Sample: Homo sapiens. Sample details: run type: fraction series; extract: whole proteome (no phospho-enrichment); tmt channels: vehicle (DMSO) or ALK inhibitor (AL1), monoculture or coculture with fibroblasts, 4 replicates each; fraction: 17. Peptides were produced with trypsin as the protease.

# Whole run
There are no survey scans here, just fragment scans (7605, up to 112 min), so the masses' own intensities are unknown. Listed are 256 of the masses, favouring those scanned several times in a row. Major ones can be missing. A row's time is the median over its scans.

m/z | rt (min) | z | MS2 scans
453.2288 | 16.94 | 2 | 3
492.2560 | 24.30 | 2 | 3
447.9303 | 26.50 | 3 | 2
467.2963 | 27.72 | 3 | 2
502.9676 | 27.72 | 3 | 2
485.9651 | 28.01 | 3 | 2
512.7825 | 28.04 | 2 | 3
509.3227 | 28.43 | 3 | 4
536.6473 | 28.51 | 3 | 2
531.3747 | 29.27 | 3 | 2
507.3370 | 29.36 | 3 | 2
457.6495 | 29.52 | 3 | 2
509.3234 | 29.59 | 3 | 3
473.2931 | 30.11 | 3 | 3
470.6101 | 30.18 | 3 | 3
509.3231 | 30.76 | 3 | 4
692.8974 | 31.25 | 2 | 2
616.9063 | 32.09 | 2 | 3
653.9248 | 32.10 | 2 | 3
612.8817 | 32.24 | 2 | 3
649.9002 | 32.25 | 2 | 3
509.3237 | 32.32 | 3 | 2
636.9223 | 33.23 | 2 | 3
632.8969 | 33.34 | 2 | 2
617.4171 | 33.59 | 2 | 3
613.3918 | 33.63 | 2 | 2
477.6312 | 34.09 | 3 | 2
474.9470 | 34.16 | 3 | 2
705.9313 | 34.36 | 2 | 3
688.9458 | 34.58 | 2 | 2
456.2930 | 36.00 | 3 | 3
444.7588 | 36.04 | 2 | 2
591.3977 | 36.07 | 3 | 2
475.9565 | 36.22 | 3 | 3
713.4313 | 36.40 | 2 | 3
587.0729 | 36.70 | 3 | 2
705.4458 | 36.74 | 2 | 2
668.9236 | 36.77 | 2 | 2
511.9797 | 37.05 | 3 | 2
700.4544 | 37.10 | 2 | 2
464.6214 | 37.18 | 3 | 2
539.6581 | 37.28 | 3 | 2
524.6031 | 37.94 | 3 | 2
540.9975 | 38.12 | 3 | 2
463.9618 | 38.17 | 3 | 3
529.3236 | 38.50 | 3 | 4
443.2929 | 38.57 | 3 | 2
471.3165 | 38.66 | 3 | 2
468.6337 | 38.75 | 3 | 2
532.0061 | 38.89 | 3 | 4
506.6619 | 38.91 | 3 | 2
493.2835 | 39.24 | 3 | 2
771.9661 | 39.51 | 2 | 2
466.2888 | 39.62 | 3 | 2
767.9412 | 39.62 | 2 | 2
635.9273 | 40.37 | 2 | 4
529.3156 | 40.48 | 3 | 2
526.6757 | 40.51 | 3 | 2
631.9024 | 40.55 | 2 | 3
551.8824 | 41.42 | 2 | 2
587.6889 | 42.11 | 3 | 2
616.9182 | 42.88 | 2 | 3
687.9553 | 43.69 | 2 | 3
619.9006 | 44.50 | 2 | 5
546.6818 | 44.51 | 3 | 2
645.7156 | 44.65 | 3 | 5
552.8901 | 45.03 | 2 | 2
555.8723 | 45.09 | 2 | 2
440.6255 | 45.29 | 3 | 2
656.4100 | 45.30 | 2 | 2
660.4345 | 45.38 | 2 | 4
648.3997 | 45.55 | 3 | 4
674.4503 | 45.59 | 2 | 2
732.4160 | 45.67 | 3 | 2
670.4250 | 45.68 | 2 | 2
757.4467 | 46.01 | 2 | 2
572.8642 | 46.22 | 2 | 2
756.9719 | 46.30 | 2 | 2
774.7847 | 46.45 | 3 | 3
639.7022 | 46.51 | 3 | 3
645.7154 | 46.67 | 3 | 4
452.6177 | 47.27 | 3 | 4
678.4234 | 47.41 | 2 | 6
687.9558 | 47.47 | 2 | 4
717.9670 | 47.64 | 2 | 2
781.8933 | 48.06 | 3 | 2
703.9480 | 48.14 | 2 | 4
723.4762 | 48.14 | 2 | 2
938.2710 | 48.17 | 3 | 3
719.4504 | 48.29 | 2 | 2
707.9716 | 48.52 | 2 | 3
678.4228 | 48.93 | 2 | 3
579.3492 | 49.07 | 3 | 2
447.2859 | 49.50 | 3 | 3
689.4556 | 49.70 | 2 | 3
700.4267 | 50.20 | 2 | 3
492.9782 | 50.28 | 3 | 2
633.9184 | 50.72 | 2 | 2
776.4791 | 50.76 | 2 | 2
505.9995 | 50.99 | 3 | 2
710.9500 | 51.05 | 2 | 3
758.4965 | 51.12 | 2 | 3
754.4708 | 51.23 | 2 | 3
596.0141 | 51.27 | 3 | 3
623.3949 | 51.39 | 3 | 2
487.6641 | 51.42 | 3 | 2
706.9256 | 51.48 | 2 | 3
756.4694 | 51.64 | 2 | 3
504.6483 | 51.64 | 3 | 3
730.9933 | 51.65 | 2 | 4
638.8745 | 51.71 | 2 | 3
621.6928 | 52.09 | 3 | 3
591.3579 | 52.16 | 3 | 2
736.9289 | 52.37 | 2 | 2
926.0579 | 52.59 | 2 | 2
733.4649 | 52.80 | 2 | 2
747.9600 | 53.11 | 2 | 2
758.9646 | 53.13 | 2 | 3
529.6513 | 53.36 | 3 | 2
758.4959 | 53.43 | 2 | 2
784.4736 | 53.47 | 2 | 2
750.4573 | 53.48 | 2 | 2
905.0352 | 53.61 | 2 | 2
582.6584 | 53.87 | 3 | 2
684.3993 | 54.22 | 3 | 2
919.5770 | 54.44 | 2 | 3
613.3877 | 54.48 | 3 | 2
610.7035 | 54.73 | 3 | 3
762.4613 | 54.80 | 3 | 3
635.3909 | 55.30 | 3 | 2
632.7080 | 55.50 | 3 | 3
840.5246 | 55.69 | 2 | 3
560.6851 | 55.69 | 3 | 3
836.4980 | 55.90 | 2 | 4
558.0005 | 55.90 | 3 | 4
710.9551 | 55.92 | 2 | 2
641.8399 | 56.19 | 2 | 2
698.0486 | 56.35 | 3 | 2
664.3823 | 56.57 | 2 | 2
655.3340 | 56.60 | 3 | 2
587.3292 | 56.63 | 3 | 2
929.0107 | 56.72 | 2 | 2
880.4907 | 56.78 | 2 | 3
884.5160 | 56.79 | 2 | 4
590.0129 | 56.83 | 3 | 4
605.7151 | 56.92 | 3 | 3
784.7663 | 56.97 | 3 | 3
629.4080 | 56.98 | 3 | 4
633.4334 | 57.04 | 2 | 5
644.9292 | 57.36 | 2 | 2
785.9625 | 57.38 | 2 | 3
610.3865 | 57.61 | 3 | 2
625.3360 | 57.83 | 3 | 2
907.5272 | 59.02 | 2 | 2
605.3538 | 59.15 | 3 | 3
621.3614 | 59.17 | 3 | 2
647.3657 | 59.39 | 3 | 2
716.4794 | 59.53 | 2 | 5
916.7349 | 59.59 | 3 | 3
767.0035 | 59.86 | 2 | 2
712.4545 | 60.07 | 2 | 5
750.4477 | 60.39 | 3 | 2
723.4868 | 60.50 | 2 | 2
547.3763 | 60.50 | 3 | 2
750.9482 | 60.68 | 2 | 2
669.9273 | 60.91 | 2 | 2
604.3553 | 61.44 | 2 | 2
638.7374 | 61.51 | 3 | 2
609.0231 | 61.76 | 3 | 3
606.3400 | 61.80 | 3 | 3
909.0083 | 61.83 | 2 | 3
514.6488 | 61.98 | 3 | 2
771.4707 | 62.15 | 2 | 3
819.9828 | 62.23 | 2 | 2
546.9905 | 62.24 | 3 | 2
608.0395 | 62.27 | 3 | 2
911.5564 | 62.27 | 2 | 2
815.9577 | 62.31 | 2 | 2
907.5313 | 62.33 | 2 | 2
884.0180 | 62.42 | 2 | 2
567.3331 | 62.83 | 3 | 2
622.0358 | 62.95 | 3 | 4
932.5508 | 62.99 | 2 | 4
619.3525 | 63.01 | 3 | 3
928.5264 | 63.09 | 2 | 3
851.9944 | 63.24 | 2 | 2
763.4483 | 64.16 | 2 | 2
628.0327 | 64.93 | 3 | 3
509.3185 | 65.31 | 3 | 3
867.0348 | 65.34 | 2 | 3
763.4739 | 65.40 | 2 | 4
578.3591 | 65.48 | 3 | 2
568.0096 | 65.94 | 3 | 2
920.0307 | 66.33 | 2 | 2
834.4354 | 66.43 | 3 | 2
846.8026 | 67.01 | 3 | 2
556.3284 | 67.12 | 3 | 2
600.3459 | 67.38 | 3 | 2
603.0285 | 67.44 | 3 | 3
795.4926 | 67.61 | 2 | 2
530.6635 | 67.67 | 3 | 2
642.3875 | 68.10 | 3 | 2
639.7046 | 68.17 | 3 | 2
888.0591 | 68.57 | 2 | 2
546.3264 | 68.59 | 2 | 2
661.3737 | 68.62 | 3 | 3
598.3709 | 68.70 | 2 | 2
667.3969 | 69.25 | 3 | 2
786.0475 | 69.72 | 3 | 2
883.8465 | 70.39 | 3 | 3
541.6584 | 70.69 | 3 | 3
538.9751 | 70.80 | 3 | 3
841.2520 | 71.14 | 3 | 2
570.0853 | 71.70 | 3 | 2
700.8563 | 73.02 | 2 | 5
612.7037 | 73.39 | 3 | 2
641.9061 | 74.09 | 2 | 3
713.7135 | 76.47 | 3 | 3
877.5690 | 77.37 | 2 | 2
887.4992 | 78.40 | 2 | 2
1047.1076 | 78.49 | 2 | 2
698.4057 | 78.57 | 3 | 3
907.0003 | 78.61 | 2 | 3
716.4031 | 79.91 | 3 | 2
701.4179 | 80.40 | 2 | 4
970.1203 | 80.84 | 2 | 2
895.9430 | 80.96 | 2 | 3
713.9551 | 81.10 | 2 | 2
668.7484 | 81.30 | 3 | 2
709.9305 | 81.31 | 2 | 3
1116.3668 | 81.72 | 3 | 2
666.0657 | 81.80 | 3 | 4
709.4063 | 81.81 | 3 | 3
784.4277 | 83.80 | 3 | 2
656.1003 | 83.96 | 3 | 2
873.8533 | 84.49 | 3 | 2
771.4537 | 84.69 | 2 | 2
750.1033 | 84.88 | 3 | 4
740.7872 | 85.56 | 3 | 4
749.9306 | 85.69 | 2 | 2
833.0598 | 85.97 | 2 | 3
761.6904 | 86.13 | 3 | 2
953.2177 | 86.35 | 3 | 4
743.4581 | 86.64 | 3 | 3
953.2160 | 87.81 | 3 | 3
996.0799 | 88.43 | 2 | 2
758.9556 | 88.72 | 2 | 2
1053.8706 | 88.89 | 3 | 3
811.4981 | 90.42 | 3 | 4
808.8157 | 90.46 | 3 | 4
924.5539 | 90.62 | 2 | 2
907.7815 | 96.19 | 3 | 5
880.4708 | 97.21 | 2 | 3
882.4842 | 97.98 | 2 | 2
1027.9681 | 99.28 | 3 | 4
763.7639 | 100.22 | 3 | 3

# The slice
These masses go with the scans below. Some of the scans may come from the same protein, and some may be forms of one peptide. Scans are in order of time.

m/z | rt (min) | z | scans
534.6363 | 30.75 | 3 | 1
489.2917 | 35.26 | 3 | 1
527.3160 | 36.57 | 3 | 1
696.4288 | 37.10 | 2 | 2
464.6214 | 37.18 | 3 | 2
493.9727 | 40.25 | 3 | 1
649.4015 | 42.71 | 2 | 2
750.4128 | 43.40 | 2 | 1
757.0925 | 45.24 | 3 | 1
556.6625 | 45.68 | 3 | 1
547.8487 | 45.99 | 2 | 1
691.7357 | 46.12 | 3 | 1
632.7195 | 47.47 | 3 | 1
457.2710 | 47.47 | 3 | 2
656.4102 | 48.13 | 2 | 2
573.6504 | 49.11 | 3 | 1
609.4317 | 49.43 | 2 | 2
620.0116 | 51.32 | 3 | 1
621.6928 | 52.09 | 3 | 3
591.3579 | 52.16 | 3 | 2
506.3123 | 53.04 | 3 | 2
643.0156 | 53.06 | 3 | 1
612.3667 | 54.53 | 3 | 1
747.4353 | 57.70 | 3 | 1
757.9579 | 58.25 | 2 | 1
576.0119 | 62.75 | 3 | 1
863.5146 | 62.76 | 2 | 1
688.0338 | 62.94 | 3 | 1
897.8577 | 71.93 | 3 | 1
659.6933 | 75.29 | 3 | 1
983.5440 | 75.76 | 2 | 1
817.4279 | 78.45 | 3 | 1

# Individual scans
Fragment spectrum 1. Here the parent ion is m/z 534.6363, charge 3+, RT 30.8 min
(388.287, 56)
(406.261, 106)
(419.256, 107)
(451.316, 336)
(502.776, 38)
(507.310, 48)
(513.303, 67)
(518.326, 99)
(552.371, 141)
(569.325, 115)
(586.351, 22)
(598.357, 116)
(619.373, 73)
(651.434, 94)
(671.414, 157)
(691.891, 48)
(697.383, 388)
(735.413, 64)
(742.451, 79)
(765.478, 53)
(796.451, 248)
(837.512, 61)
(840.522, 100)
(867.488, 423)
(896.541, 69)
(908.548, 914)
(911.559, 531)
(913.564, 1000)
Marked peaks:
m/z 451.316: y1 +K(tmtpro)
m/z 598.357: y2 +M(ox)
m/z 735.413: y3 +H
m/z 406.261: b1 +(tmtpro)-T
m/z 569.325: b2 +Y
m/z 697.383: b3 +Q
m/z 796.451: b4 +V
m/z 867.488: b5 +A
m/z 502.776: b6²⁺ +H
m/z 671.414: y3-CH4SO
m/z 742.451: y4-CH4SO
m/z 513.303: p-CH4SO³⁺
Candidate: (tmtpro)-TYQVAHM(ox)K(tmtpro)
Assignment confidence: almost certain
Protein: Multidrug resistance-associated protein 1 (ABCC1, P33527)

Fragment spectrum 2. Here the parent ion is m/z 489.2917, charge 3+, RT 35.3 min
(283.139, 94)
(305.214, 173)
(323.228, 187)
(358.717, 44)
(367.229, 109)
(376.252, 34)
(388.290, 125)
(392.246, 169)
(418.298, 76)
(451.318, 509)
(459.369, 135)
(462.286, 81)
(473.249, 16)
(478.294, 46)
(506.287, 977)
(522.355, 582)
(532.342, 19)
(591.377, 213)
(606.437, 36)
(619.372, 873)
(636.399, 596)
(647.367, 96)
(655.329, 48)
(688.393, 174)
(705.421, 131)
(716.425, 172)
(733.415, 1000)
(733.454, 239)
Marked peaks:
m/z 451.318: y1 +K(tmtpro)
m/z 522.355: y2 +A
m/z 636.399: y3 +N
m/z 733.454: y4 +P
m/z 367.229: y4²⁺
m/z 392.246: b1 +(tmtpro)-S
m/z 506.287: b2 +N
m/z 619.372: b3 +L
m/z 733.415: b4 +N
m/z 716.425: y4-NH3
m/z 358.717: y4-NH3²⁺
m/z 478.294: a2
m/z 591.377: a3
m/z 705.421: a4
m/z 283.139: int PNA
m/z 305.214: tag ion
Candidate: (tmtpro)-SNLNPNAK(tmtpro)
Assignment confidence: almost certain
Protein: Polyadenylate-binding protein-interacting protein 2 (PAIP2, Q9BPZ3)

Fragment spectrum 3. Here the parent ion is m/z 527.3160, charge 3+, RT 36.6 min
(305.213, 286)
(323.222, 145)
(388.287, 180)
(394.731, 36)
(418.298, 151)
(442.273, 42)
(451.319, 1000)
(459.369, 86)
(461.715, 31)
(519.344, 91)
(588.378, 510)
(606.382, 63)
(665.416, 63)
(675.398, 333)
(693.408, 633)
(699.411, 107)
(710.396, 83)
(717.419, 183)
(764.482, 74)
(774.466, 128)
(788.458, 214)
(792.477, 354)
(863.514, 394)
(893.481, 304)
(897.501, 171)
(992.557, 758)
Marked peaks:
m/z 451.319: y1 +K(tmtpro)
m/z 588.378: y2 +H
m/z 717.419: y3 +E
m/z 788.458: y4 +A
m/z 394.731: y4²⁺
m/z 418.298: b1 +(tmtpro)-L
m/z 519.344: b2 +T
m/z 606.382: b3 +S
m/z 693.408: b4 +S
m/z 792.477: b5 +V
m/z 863.514: b6 +A
m/z 992.557: b7 +E
m/z 699.411: y3-H2O
m/z 675.398: b4-H2O
m/z 774.466: b5-H2O
m/z 665.416: a4
m/z 764.482: a5
m/z 305.213: tag ion
Candidate: (tmtpro)-LTSSVAEHK(tmtpro)
Assignment confidence: almost certain
Protein: Supervillin (SVIL, O95425)

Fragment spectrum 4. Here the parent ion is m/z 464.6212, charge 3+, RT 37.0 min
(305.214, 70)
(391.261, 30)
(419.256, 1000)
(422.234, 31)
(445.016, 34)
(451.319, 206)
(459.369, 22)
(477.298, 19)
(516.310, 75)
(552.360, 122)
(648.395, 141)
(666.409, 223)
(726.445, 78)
Marked peaks:
m/z 451.319: y1 +K(tmtpro)
m/z 666.409: y3 +NT
m/z 419.256: b1 +(tmtpro)-N
m/z 516.310: b2 +P
m/z 726.445: b4 +PI
m/z 648.395: y3-H2O
m/z 391.261: a1
m/z 305.214: tag ion
Candidate: (tmtpro)-NPPINTK(tmtpro)
Assignment confidence: almost certain
Protein: Actin-related protein 2/3 complex subunit 5 (ARPC5, O15511)

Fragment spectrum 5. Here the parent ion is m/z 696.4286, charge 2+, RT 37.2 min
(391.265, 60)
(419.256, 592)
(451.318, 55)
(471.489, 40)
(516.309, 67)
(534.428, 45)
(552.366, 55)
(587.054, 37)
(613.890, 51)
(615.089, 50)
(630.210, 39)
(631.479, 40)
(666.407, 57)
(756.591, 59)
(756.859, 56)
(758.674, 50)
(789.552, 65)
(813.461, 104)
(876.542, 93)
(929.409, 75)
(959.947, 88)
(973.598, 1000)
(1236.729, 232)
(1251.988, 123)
Same neutral mass as scan 4, at another charge and at about the same time. Shared peaks include scan 4's b1, b2, y1 and y3.
Marked peaks:
m/z 451.318: y1 +K(tmtpro)
m/z 552.366: y2 +T
m/z 666.407: y3 +N
m/z 876.542: y5 +PI
m/z 973.598: y6 +P
m/z 419.256: b1 +(tmtpro)-N
m/z 516.309: b2 +P
m/z 391.265: a1
Candidate: (tmtpro)-NPPINTK(tmtpro)
Assignment confidence: almost certain
Protein: Actin-related protein 2/3 complex subunit 5 (ARPC5, O15511)

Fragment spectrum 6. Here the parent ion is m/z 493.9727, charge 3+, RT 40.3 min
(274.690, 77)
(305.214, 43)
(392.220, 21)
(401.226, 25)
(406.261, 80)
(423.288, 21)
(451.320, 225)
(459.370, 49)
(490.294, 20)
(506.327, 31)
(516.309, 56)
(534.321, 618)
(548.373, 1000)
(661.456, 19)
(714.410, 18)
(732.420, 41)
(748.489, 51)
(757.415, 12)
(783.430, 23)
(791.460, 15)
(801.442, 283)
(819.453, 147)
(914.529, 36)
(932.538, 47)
Marked peaks:
m/z 451.320: y1 +K(tmtpro)
m/z 548.373: y2 +P
m/z 274.690: y2²⁺
m/z 661.456: y3 +L
m/z 748.489: y4 +S
m/z 406.261: b1 +(tmtpro)-T
m/z 534.321: b2 +Q
m/z 732.420: b4 +PT
m/z 819.453: b5 +S
m/z 932.538: b6 +L
m/z 516.309: b2-H2O
m/z 714.410: b4-H2O
m/z 801.442: b5-H2O
m/z 914.529: b6-H2O
m/z 506.327: a2
m/z 791.460: a5
m/z 305.214: tag ion
Candidate: (tmtpro)-TQPTSLPK(tmtpro)
Assignment confidence: almost certain
Protein: Microtubule-associated protein 4 (MAP4, P27816)

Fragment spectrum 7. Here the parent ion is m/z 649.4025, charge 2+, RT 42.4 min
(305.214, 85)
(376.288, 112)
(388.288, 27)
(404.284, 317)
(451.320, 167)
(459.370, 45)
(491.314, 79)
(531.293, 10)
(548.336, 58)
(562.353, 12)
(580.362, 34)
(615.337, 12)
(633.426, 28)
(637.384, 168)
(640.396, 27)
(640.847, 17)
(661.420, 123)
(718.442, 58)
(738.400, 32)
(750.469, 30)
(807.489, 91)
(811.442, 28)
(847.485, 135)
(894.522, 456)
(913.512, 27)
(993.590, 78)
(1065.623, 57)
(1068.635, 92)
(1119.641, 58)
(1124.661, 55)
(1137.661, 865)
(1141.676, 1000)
Marked peaks:
m/z 451.320: y1 +K(tmtpro)
m/z 580.362: y2 +E
m/z 637.384: y3 +G
m/z 750.469: y4 +L
m/z 807.489: y5 +G
m/z 894.522: y6 +S
m/z 404.284: b1 +(tmtpro)-V
m/z 491.314: b2 +S
m/z 548.336: b3 +G
m/z 661.420: b4 +L
m/z 718.442: b5 +G
m/z 847.485: b6 +E
m/z 562.353: y2-H2O
m/z 376.288: a1
m/z 633.426: a4
m/z 640.396: p-H2O²⁺
m/z 305.214: tag ion
Candidate: (tmtpro)-VSGLGEK(tmtpro)
Assignment confidence: almost certain
Protein: Filamin-A (FLNA, P21333)

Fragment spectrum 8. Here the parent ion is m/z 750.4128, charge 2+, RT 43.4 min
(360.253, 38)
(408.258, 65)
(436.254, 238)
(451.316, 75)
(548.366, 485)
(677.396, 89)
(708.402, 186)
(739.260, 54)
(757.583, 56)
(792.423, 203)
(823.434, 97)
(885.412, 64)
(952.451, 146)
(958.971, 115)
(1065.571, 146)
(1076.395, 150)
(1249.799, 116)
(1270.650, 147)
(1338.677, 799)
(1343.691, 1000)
Marked peaks:
m/z 451.316: y1 +K(tmtpro)
m/z 548.366: y2 +P
m/z 708.402: y3 +C(cam)
m/z 823.434: y4 +D
m/z 436.254: b1 +(tmtpro)-M
m/z 677.396: b3 +LQ
m/z 792.423: b4 +D
m/z 952.451: b5 +C(cam)
m/z 408.258: a1
Candidate: (tmtpro)-MLQDC(cam)PK(tmtpro)
Assignment confidence: almost certain
Protein: MAP kinase-activated protein kinase 2 (MAPKAPK2, P49137)

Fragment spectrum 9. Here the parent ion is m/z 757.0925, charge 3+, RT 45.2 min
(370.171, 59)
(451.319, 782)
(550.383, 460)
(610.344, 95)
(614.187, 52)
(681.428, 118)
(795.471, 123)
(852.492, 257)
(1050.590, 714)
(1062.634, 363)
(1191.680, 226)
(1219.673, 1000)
Marked peaks:
m/z 451.319: y1 +K(tmtpro)
m/z 550.383: y2 +V
m/z 681.428: y3 +M
m/z 795.471: y4 +N
m/z 852.492: y5 +G
m/z 1050.590: y7 +PT
m/z 1219.673: b9
m/z 610.344: b9²⁺
m/z 1191.680: a9
m/z 370.171: int PTGN
Candidate: (tmtpro)-ARAYGPGIEPTGNMVK(tmtpro)
Assignment confidence: highly likely
Protein: Filamin-A (FLNA, P21333)

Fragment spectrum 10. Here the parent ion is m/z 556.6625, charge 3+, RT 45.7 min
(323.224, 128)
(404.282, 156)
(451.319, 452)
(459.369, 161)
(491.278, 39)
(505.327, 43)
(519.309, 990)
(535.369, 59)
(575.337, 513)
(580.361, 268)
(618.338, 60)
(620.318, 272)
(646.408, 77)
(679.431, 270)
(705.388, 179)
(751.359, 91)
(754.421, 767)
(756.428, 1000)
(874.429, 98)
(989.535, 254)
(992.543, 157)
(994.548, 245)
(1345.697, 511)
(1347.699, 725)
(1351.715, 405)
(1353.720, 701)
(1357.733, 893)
Marked peaks:
m/z 451.319: y1 +K(tmtpro)
m/z 580.361: y2 +E
m/z 679.431: y3 +V
m/z 575.337: y6²⁺ +WQR
m/z 404.282: b1 +(tmtpro)-V
m/z 519.309: b2 +D
m/z 705.388: b3 +W
Candidate: (tmtpro)-VDWQRVEK(tmtpro)
Assignment confidence: almost certain
Protein: FUN14 domain-containing protein 2 (FUNDC2, Q9BWH2)

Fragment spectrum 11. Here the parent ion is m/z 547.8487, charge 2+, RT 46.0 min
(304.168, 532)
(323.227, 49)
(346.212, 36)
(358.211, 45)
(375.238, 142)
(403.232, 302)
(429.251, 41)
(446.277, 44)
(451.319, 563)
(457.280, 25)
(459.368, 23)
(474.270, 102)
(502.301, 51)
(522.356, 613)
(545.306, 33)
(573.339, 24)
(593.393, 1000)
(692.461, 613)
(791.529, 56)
Marked peaks:
m/z 451.319: y1 +K(tmtpro)
m/z 522.356: y2 +A
m/z 593.393: y3 +A
m/z 692.461: y4 +V
m/z 791.529: y5 +V
m/z 304.168: b3 +GVF
m/z 403.232: b4 +V
m/z 502.301: b5 +V
m/z 573.339: b6 +A
m/z 375.238: a4
m/z 346.212: int VFV
Candidate: GVFVVAAK(tmtpro)
Assignment confidence: almost certain
Protein: 3-ketoacyl-CoA thiolase, mitochondrial (ACAA2, P42765)

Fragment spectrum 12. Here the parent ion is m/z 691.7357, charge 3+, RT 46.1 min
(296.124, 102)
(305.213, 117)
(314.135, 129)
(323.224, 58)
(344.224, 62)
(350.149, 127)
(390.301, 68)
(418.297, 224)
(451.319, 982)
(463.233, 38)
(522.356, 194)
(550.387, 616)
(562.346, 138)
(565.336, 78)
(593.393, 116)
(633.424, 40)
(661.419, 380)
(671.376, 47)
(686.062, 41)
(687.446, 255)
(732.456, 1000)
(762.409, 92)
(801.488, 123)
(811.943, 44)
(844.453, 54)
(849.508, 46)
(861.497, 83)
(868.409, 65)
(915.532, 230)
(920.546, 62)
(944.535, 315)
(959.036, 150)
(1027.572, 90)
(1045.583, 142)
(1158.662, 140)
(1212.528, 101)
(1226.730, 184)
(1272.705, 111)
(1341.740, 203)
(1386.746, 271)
Marked peaks:
m/z 451.319: y1 +K(tmtpro)
m/z 550.387: y2 +V
m/z 687.446: y3 +H
m/z 344.224: y3²⁺
m/z 801.488: y4 +N
m/z 915.532: y5 +N
m/z 565.336: y7²⁺ +TI
m/z 1341.740: y9 +PD
m/z 671.376: y9²⁺
m/z 418.297: b1 +(tmtpro)-I
m/z 562.346: b3 +GS
m/z 661.419: b4 +V
m/z 732.456: b5 +A
m/z 944.535: b7 +PD
m/z 1045.583: b8 +T
m/z 1158.662: b9 +I
m/z 1272.705: b10 +N
m/z 1386.746: b11 +N
m/z 762.409: b12²⁺ +H
m/z 811.943: b13²⁺ +V
m/z 1027.572: b8-H2O
m/z 390.301: a1
m/z 633.424: a4
m/z 686.062: p-NH3³⁺
m/z 296.124: int PDT-H2O
m/z 314.135: int PDT
m/z 305.213: tag ion
Candidate: (tmtpro)-IGSVAPDTINNHVK(tmtpro)
Assignment confidence: almost certain
Protein: Nuclear receptor-binding protein (NRBP1, Q9UHY1)

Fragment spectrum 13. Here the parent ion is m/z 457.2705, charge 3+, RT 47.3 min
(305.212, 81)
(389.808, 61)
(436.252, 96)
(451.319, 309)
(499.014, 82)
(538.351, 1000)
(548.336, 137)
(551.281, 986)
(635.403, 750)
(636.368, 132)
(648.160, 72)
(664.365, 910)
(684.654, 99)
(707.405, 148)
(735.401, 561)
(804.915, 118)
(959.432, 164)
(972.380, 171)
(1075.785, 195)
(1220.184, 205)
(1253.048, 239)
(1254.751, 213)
Marked peaks:
m/z 451.319: y1 +K(tmtpro)
m/z 538.351: y2 +S
m/z 635.403: y3 +P
m/z 436.252: b1 +(tmtpro)-M
m/z 551.281: b2 +D
m/z 664.365: b3 +L
m/z 735.401: b4 +A
m/z 636.368: a3
m/z 707.405: a4
m/z 305.212: tag ion
Candidate: (tmtpro)-MDLAPSK(tmtpro)
Assignment confidence: almost certain
Protein: Microtubule-associated protein 4 (MAP4, P27816)

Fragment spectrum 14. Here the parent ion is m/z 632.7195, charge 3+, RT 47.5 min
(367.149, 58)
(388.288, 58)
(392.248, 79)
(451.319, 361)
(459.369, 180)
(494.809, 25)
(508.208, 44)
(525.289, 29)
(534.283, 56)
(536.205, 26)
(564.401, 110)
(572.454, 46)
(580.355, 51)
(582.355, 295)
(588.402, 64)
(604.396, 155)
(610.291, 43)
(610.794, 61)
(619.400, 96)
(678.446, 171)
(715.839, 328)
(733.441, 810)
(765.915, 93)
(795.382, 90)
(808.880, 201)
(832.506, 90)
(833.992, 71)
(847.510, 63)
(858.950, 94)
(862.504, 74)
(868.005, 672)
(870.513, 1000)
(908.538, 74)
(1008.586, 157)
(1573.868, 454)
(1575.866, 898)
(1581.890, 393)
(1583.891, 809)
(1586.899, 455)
Marked peaks:
m/z 451.319: y1 +K(tmtpro)
m/z 564.401: y2 +L
m/z 678.446: y3 +N
m/z 908.538: y5 +TE
m/z 582.355: y7²⁺ +VR
m/z 392.248: b1 +(tmtpro)-S
m/z 604.396: b3 +VL
m/z 733.441: b4 +E
m/z 832.506: b5 +V
m/z 494.809: b6²⁺ +R
Candidate: (tmtpro)-SVLEVRTENLK(tmtpro)
Assignment confidence: almost certain
Protein: Syntaxin-5 (STX5, Q13190)

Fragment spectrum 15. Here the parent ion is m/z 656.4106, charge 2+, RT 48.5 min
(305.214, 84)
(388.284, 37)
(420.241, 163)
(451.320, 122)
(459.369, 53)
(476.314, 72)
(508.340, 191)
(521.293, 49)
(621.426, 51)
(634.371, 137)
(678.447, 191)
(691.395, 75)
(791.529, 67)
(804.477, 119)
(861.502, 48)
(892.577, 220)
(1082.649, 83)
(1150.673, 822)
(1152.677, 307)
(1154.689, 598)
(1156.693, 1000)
Marked peaks:
m/z 451.320: y1 +K(tmtpro)
m/z 508.340: y2 +G
m/z 621.426: y3 +I
m/z 678.447: y4 +G
m/z 791.529: y5 +L
m/z 892.577: y6 +T
m/z 420.241: b1 +(tmtpro)-D
m/z 521.293: b2 +T
m/z 634.371: b3 +L
m/z 691.395: b4 +G
m/z 804.477: b5 +I
m/z 861.502: b6 +G
m/z 305.214: tag ion
Candidate: (tmtpro)-DTLGIGK(tmtpro)
Assignment confidence: about even
Other candidates: (tmtpro)-DTLGLGK(tmtpro) - about even
Protein: SH2/SH3 adapter protein NCK1 (NCK1, P16333) (or a close relative)

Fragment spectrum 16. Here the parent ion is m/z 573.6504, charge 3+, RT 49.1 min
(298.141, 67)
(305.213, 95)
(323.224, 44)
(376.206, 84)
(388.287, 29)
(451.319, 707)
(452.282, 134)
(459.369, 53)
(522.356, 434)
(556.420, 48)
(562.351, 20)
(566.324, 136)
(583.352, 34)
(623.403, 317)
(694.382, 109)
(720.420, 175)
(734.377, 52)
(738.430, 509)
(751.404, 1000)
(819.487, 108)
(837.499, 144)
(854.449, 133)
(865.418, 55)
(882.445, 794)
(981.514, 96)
Marked peaks:
m/z 451.319: y1 +K(tmtpro)
m/z 522.356: y2 +A
m/z 623.403: y3 +T
m/z 738.430: y4 +D
m/z 837.499: y5 +V
m/z 452.282: b1 +(tmtpro)-F
m/z 566.324: b2 +N
m/z 694.382: b3 +Q
m/z 751.404: b4 +G
m/z 882.445: b5 +M
m/z 981.514: b6 +V
m/z 720.420: y4-H2O
m/z 819.487: y5-H2O
m/z 734.377: b4-NH3
m/z 865.418: b5-NH3
m/z 854.449: a5
m/z 305.213: tag ion
Candidate: (tmtpro)-FNQGMVDTAK(tmtpro)
Assignment confidence: almost certain
Protein: Protein disulfide isomerase CRELD2 (CRELD2, Q6UXH1)

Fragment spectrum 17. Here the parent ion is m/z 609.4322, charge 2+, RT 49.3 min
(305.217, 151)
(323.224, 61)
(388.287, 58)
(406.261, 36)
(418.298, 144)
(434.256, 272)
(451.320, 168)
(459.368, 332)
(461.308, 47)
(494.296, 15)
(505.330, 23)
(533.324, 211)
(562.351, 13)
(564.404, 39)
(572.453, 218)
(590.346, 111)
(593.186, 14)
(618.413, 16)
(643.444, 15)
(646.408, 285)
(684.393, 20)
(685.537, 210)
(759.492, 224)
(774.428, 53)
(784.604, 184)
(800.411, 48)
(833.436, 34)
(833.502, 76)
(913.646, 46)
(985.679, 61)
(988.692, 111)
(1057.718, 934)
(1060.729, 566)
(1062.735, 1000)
Marked peaks: no assignments
Candidate: none found

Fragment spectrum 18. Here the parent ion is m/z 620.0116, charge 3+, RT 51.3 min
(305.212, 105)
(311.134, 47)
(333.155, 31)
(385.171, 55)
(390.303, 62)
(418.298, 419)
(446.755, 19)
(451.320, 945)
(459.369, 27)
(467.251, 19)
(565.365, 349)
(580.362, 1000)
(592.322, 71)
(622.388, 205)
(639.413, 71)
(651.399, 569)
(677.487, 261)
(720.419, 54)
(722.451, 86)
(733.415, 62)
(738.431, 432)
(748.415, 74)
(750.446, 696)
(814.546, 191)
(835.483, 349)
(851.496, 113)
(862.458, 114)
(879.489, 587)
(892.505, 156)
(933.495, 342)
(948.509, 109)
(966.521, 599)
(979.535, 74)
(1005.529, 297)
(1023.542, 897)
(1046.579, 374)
Marked peaks:
m/z 451.320: y1 +K(tmtpro)
m/z 580.362: y2 +E
m/z 651.399: y3 +A
m/z 738.431: y4 +S
m/z 835.483: y5 +P
m/z 892.505: y6 +G
m/z 446.755: y6²⁺
m/z 979.535: y7 +S
m/z 418.298: b1 +(tmtpro)-L
m/z 565.365: b2 +F
m/z 622.388: b3 +G
m/z 750.446: b4 +Q
m/z 879.489: b5 +E
m/z 966.521: b6 +S
m/z 1023.542: b7 +G
m/z 720.419: y4-H2O
m/z 733.415: b4-NH3
m/z 862.458: b5-NH3
m/z 948.509: b6-H2O
m/z 1005.529: b7-H2O
m/z 390.303: a1
m/z 722.451: a4
m/z 851.496: a5
m/z 333.155: int FGQ
m/z 385.171: int PSAE
m/z 305.212: tag ion
Candidate: (tmtpro)-LFGQESGPSAEK(tmtpro)
Assignment confidence: almost certain
Protein: FUN14 domain-containing protein 2 (FUNDC2, Q9BWH2)

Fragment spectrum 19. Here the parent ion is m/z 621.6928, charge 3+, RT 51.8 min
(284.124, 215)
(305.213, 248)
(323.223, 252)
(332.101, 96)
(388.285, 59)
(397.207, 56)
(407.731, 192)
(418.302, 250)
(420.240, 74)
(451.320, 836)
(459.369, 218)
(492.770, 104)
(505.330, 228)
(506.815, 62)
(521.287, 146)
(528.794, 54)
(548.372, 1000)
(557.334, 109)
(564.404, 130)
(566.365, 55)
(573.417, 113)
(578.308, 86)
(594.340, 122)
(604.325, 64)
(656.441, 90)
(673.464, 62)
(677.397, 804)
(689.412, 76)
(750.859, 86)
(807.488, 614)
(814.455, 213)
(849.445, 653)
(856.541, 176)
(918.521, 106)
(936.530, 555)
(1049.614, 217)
Marked peaks:
m/z 451.320: y1 +K(tmtpro)
m/z 564.404: y2 +L
m/z 807.488: y5 +GEG
m/z 936.530: y6 +E
m/z 1049.614: y7 +L
m/z 418.302: b1 +(tmtpro)-I
m/z 677.397: b3 +MQ
m/z 814.455: b4 +H
m/z 407.731: b4²⁺
m/z 528.794: b6²⁺ +LE
m/z 918.521: y6-H2O
m/z 305.213: tag ion
Candidate: (tmtpro)-IMQHLEGEGLK(tmtpro)
Assignment confidence: almost certain
Protein: Mitochondrial ribosome-associated GTPase 1 (MTG1, Q9BT17)

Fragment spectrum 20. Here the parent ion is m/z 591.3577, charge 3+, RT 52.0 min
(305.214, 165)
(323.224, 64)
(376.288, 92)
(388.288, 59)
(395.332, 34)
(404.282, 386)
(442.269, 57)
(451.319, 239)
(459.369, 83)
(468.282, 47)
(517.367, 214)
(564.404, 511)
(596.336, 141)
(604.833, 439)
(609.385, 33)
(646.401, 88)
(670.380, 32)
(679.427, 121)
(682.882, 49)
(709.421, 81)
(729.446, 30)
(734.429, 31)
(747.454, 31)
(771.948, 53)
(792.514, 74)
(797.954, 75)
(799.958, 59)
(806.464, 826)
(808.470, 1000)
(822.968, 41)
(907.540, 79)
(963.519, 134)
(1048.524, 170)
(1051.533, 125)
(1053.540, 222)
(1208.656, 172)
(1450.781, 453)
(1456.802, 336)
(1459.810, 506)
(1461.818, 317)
Marked peaks:
m/z 451.319: y1 +K(tmtpro)
m/z 564.404: y2 +L
m/z 679.427: y3 +D
m/z 792.514: y4 +I
m/z 907.540: y5 +D
m/z 468.282: b1 +(tmtpro)-Y
m/z 596.336: b3 +GA
m/z 709.421: b4 +I
m/z 1208.656: b8
m/z 604.833: b8²⁺
m/z 963.519: b6-NH3
m/z 305.214: tag ion
Candidate: (tmtpro)-YGAIRDIDLK(tmtpro)
Assignment confidence: almost certain
Protein: Serine/arginine-rich splicing factor 1 (SRSF1, Q07955)

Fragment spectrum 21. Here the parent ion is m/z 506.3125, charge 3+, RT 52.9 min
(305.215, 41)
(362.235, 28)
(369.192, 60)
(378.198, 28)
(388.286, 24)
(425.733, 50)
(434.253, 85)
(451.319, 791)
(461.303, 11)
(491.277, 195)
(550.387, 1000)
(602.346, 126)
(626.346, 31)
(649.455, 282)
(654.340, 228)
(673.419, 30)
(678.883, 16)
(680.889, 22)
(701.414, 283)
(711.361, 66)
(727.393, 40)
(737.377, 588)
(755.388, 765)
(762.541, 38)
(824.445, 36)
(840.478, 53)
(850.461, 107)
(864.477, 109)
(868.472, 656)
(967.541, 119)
Marked peaks:
m/z 451.319: y1 +K(tmtpro)
m/z 550.387: y2 +V
m/z 649.455: y3 +V
m/z 762.541: y4 +L
m/z 362.235: b1 +(tmtpro)-G
m/z 491.277: b2 +E
m/z 654.340: b3 +Y
m/z 755.388: b4 +T
m/z 868.472: b5 +L
m/z 967.541: b6 +V
m/z 737.377: b4-H2O
m/z 850.461: b5-H2O
m/z 626.346: a3
m/z 727.393: a4
m/z 840.478: a5
m/z 305.215: tag ion
Candidate: (tmtpro)-GEYTLVVK(tmtpro)
Assignment confidence: almost certain
Protein: Filamin-A (FLNA, P21333)

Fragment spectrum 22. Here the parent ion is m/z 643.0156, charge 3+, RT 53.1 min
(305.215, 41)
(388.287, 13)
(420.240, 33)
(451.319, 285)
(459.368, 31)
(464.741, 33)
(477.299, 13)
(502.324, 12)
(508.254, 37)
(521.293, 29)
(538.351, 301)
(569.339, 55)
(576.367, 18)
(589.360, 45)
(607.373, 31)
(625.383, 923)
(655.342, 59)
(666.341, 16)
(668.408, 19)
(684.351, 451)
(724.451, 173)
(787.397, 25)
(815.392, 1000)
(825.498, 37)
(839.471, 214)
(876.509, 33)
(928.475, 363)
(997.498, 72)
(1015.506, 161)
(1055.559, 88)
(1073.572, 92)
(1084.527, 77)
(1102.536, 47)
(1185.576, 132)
Marked peaks:
m/z 451.319: y1 +K(tmtpro)
m/z 538.351: y2 +S
m/z 625.383: y3 +S
m/z 724.451: y4 +V
m/z 825.498: y5 +T
m/z 420.240: b1 +(tmtpro)-D
m/z 521.293: b2 +T
m/z 684.351: b3 +Y
m/z 815.392: b4 +M
m/z 928.475: b5 +L
m/z 1015.506: b6 +S
m/z 1102.536: b7 +S
m/z 607.373: y3-H2O
m/z 666.341: b3-H2O
m/z 997.498: b6-H2O
m/z 1084.527: b7-H2O
m/z 1185.576: b8-H2O
m/z 787.397: a4
m/z 305.215: tag ion
Candidate: (tmtpro)-DTYMLSSTVSSK(tmtpro)
Assignment confidence: almost certain
Protein: Phosphopentomutase (PGM2, Q96G03)

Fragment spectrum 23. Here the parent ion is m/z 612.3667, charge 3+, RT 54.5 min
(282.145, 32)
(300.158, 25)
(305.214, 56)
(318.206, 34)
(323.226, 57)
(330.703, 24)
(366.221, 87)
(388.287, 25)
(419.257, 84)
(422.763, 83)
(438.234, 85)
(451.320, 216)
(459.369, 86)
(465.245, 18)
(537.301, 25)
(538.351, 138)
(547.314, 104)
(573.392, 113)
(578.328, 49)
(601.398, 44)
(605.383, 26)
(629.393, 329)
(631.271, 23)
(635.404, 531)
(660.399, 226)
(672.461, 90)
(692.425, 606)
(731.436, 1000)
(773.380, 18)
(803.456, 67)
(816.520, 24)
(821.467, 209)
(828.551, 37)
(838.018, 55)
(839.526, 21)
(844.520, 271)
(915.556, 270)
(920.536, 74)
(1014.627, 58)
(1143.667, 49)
Marked peaks:
m/z 451.320: y1 +K(tmtpro)
m/z 538.351: y2 +S
m/z 635.404: y3 +P
m/z 318.206: y3²⁺
m/z 692.425: y4 +G
m/z 821.467: y5 +E
m/z 920.536: y6 +V
m/z 547.314: b4
m/z 660.399: b5 +L
m/z 731.436: b6 +A
m/z 844.520: b7 +I
m/z 915.556: b8 +A
m/z 1014.627: b9 +V
m/z 1143.667: b10 +E
m/z 803.456: y5-H2O
m/z 816.520: a7
m/z 282.145: int AVE-H2O
m/z 300.158: int AVE
m/z 305.214: tag ion
Candidate: (tmtpro)-GAGGLAIAVEGPSK(tmtpro)
Assignment confidence: almost certain
Protein: Filamin-A (FLNA, P21333)

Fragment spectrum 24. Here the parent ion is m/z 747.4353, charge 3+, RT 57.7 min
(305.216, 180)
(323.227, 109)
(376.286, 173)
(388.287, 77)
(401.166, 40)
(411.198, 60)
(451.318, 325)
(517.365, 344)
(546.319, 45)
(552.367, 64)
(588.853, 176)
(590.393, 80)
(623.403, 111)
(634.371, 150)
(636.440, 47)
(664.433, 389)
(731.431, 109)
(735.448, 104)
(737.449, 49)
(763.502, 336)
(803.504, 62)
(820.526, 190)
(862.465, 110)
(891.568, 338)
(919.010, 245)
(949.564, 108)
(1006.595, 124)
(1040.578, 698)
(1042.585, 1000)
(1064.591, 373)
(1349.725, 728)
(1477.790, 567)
Marked peaks:
m/z 451.318: y1 +K(tmtpro)
m/z 891.568: y6
m/z 1006.595: y7 +D
m/z 588.853: y9²⁺ +AV
m/z 862.465: y14²⁺
m/z 919.010: y15²⁺ +I
m/z 517.365: b2 +(tmtpro)-VI
m/z 664.433: b3 +F
m/z 763.502: b4 +V
m/z 820.526: b5 +G
m/z 949.564: b6 +E
m/z 1064.591: b7 +D
m/z 1349.725: b10 +AVD
m/z 1477.790: b12 +AG
m/z 590.393: y2-NH3
m/z 803.504: y5-NH3
m/z 376.286: a1
m/z 636.440: a3
m/z 401.166: int VGED
m/z 305.216: tag ion
Candidate: (tmtpro)-VIFVGEDAVDAGGVRK(tmtpro)
Assignment confidence: almost certain
Protein: Probable E3 ubiquitin-protein ligase HERC4 (HERC4, Q5GLZ8)

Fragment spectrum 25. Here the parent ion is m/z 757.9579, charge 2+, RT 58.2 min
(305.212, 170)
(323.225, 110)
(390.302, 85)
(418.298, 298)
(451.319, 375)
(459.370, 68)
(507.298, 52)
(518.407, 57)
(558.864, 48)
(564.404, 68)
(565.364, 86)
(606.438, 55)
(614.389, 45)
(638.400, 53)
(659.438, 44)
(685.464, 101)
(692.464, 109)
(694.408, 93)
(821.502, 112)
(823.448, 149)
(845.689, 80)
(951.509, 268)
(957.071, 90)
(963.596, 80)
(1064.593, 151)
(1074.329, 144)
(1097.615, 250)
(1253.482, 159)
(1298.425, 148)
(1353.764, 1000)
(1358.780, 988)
Marked peaks:
m/z 451.319: y1 +K(tmtpro)
m/z 564.404: y2 +L
m/z 692.464: y3 +Q
m/z 821.502: y4 +E
m/z 1097.615: y6 +FE
m/z 418.298: b1 +(tmtpro)-L
m/z 565.364: b2 +F
m/z 694.408: b3 +E
m/z 823.448: b4 +E
m/z 951.509: b5 +Q
m/z 1064.593: b6 +L
m/z 390.302: a1
m/z 305.212: tag ion
Candidate: (tmtpro)-LFEEQLK(tmtpro)
Assignment confidence: almost certain
Protein: Tyrosine-protein phosphatase non-receptor type 23 (PTPN23, Q9H3S7)

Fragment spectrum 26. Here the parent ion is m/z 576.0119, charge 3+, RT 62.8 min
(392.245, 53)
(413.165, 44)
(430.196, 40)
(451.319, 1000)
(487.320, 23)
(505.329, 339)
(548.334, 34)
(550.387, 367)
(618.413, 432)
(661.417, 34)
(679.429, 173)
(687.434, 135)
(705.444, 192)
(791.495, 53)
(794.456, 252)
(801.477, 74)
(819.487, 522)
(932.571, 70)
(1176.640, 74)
Marked peaks:
m/z 451.319: y1 +K(tmtpro)
m/z 550.387: y2 +V
m/z 679.429: y3 +E
m/z 794.456: y4 +D
m/z 392.245: b1 +(tmtpro)-S
m/z 505.329: b2 +L
m/z 618.413: b3 +L
m/z 705.444: b4 +S
m/z 819.487: b5 +N
m/z 932.571: b6 +L
m/z 1176.640: b8 +DE
m/z 661.417: y3-H2O
m/z 487.320: b2-H2O
m/z 687.434: b4-H2O
m/z 801.477: b5-H2O
m/z 791.495: a5
Candidate: (tmtpro)-SLLSNLDEVK(tmtpro)
Assignment confidence: almost certain
Protein: Programmed cell death 6-interacting protein (PDCD6IP, Q8WUM4)

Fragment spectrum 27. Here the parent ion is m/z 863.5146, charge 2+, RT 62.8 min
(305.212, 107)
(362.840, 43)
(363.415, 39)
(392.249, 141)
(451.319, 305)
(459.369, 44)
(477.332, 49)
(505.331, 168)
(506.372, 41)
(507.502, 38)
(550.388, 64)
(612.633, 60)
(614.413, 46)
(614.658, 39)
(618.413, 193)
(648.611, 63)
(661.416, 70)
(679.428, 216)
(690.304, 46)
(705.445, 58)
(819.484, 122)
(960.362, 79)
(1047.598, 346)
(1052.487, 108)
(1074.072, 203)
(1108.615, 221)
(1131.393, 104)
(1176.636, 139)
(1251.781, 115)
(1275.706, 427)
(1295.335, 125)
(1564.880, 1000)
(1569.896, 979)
The same neutral mass as scan 26, in a different charge state and at about the same time. Recurring here: scan 26's b2, b3, b4, b5, b8, y1, y2 and y3.
Marked peaks:
m/z 451.319: y1 +K(tmtpro)
m/z 550.388: y2 +V
m/z 679.428: y3 +E
m/z 1108.615: y7
m/z 392.249: b1 +(tmtpro)-S
m/z 505.331: b2 +L
m/z 618.413: b3 +L
m/z 705.445: b4 +S
m/z 819.484: b5 +N
m/z 1047.598: b7 +LD
m/z 1176.636: b8 +E
m/z 1275.706: b9 +V
m/z 661.416: y3-H2O
m/z 477.332: a2
m/z 305.212: tag ion
Candidate: (tmtpro)-SLLSNLDEVK(tmtpro)
Assignment confidence: almost certain
Protein: Programmed cell death 6-interacting protein (PDCD6IP, Q8WUM4)

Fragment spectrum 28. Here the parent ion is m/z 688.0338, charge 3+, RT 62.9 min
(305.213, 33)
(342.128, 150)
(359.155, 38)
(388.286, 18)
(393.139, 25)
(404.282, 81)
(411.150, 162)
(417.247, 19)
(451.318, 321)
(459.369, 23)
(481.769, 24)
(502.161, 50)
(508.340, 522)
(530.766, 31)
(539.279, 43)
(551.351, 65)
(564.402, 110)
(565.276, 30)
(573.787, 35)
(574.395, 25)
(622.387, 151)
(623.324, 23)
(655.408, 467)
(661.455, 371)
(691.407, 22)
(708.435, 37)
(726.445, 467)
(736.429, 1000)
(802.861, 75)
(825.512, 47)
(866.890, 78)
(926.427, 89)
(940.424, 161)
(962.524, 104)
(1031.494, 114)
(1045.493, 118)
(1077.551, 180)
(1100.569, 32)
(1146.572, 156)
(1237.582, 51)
Marked peaks:
m/z 451.318: y1 +K(tmtpro)
m/z 508.340: y2 +G
m/z 655.408: y3 +F
m/z 726.445: y4 +A
m/z 825.512: y5 +V
m/z 1100.569: y7 +DC(cam)
m/z 404.282: b1 +(tmtpro)-V
m/z 551.351: b2 +F
m/z 622.387: b3 +A
m/z 736.429: b4 +N
m/z 962.524: b6 +PE
m/z 1077.551: b7 +D
m/z 1237.582: b8 +C(cam)
m/z 708.435: y4-H2O
m/z 342.128: int PED
m/z 502.161: int PEDC(cam)
m/z 305.213: tag ion
Candidate: (tmtpro)-VFANPEDC(cam)VAFGK(tmtpro)
Assignment confidence: almost certain
Protein: Microsomal glutathione S-transferase 1 (MGST1, P10620)

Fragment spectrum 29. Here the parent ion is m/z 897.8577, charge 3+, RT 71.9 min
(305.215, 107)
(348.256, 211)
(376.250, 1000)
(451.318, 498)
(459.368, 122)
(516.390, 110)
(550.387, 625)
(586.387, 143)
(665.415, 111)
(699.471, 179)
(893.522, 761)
Marked peaks:
m/z 451.318: y1 +K(tmtpro)
m/z 550.387: y2 +V
m/z 665.415: y3 +D
m/z 893.522: y5 +VE
m/z 376.250: b1 +(tmtpro)-A
m/z 586.387: b3 +PI
m/z 699.471: b4 +L
m/z 348.256: a1
m/z 305.215: tag ion
Candidate: (tmtpro)-APILIATDVASRGLDVEDVK(tmtpro) as its M+1 isotope
Assignment confidence: highly likely
Protein: Probable ATP-dependent RNA helicase DDX5 (DDX5, P17844) (or a close relative)

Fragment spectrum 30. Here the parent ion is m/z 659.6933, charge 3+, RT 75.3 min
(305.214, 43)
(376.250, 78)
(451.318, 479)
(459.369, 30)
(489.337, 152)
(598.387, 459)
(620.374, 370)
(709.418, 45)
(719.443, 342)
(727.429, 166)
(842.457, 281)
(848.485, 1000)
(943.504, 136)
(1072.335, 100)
Marked peaks:
m/z 451.318: y1 +K(tmtpro)
m/z 598.387: y2 +F
m/z 727.429: y3 +E
m/z 842.457: y4 +D
m/z 943.504: y5 +T
m/z 376.250: b1 +(tmtpro)-A
m/z 489.337: b2 +L
m/z 620.374: b3 +M
m/z 719.443: b4 +V
m/z 848.485: b5 +E
m/z 709.418: y3-H2O
m/z 305.214: tag ion
Candidate: (tmtpro)-ALMVEWTDEFK(tmtpro)
Assignment confidence: almost certain
Protein: Signal transducing adapter molecule 1 (STAM, Q92783)

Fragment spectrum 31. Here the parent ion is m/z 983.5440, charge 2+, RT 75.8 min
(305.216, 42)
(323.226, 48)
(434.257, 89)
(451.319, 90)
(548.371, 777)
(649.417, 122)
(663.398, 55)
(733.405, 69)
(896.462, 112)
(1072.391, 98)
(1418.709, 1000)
Marked peaks:
m/z 451.319: y1 +K(tmtpro)
m/z 548.371: y2 +P
m/z 663.398: y3 +D
m/z 434.257: b1 +(tmtpro)-E
m/z 733.405: b4 +LGE
m/z 896.462: b5 +Y
m/z 1418.709: b9
m/z 305.216: tag ion
Candidate: (tmtpro)-ELGEYFLFDPK(tmtpro)
Assignment confidence: almost certain
Protein: Protein diaphanous homolog 1 (DIAPH1, O60610)

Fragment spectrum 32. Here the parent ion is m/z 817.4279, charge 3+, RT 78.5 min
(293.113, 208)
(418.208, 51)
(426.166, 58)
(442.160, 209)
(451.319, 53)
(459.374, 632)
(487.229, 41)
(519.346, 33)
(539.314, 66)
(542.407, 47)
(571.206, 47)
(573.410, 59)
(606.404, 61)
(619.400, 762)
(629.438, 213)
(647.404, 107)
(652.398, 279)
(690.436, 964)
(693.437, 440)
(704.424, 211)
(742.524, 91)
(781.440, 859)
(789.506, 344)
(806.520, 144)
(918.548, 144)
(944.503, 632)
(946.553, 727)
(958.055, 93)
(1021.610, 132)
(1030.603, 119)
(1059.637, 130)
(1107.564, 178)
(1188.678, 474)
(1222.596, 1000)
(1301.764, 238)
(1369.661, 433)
Marked peaks: no assignments
Candidate: not identified

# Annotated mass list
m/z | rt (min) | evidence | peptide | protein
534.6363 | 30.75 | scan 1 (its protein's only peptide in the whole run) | (tmtpro)-TYQVAHM(ox)K(tmtpro) | ABCC1 (rests on one peptide)
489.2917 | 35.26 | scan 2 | (tmtpro)-SNLNPNAK(tmtpro) | PAIP2
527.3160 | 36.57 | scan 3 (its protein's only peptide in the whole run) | (tmtpro)-LTSSVAEHK(tmtpro) | SVIL (rests on one peptide)
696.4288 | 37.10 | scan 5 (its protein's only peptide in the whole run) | (tmtpro)-NPPINTK(tmtpro) | ARPC5 (rests on one peptide)
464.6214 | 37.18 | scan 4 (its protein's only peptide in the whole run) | (tmtpro)-NPPINTK(tmtpro) | ARPC5 (rests on one peptide)
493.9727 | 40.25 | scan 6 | (tmtpro)-TQPTSLPK(tmtpro) | MAP4
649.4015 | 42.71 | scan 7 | (tmtpro)-VSGLGEK(tmtpro) | FLNA
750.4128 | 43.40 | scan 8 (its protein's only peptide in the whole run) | (tmtpro)-MLQDC(cam)PK(tmtpro) | MAPKAPK2 (rests on one peptide)
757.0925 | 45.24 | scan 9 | (tmtpro)-ARAYGPGIEPTGNMVK(tmtpro) | FLNA
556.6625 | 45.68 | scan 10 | (tmtpro)-VDWQRVEK(tmtpro) | FUNDC2
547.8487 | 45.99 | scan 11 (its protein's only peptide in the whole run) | GVFVVAAK(tmtpro) | ACAA2 (rests on one peptide)
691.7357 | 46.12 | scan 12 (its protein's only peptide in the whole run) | (tmtpro)-IGSVAPDTINNHVK(tmtpro) | NRBP1 (rests on one peptide)
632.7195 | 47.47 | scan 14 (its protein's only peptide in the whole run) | (tmtpro)-SVLEVRTENLK(tmtpro) | STX5 (rests on one peptide)
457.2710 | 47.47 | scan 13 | (tmtpro)-MDLAPSK(tmtpro) | MAP4
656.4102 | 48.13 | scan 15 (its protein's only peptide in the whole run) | (tmtpro)-DTLGIGK(tmtpro) (I or L uncertain) | NCK1 (or a close relative) (rests on one peptide)
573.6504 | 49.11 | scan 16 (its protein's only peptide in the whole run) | (tmtpro)-FNQGMVDTAK(tmtpro) | CRELD2 (rests on one peptide)
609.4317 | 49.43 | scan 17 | unassigned | -
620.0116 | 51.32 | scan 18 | (tmtpro)-LFGQESGPSAEK(tmtpro) | FUNDC2
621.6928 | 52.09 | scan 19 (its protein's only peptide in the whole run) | (tmtpro)-IMQHLEGEGLK(tmtpro) | MTG1 (rests on one peptide)
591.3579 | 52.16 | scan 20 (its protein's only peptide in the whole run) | (tmtpro)-YGAIRDIDLK(tmtpro) | SRSF1 (rests on one peptide)
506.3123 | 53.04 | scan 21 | (tmtpro)-GEYTLVVK(tmtpro) | FLNA
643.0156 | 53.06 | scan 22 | (tmtpro)-DTYMLSSTVSSK(tmtpro) | PGM2
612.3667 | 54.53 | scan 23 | (tmtpro)-GAGGLAIAVEGPSK(tmtpro) | FLNA
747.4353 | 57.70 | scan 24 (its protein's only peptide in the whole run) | (tmtpro)-VIFVGEDAVDAGGVRK(tmtpro) | HERC4 (rests on one peptide)
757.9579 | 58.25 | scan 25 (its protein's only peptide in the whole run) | (tmtpro)-LFEEQLK(tmtpro) | PTPN23 (rests on one peptide)
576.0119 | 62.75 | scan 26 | (tmtpro)-SLLSNLDEVK(tmtpro) | PDCD6IP
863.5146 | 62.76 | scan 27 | (tmtpro)-SLLSNLDEVK(tmtpro) | PDCD6IP
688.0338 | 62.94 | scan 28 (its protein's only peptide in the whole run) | (tmtpro)-VFANPEDC(cam)VAFGK(tmtpro) | MGST1 (rests on one peptide)
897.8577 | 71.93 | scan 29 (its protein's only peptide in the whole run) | (tmtpro)-APILIATDVASRGLDVEDVK(tmtpro) as its M+1 isotope | DDX5 (or a close relative) (rests on one peptide)
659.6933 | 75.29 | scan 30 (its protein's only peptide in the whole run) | (tmtpro)-ALMVEWTDEFK(tmtpro) | STAM (rests on one peptide)
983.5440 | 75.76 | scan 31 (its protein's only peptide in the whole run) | (tmtpro)-ELGEYFLFDPK(tmtpro) | DIAPH1 (rests on one peptide)
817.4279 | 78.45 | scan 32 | unassigned | -

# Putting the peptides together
- Scans 6 and 13: 2 peptides of Microtubule-associated protein 4 (MAP4, P27816). These scans cover residues 362-368 and 719-726 of its 1152 residues.
- Scans 7, 9, 21 and 23: 4 peptides of Filamin-A (FLNA, P21333). These scans cover residues 284-299, 976-982, 2267-2280 and 2624-2631 of its 2647 residues.
- Scans 10 and 18: 2 peptides of FUN14 domain-containing protein 2 (FUNDC2, Q9BWH2). These scans cover residues 69-80 and 130-137 of its 189 residues.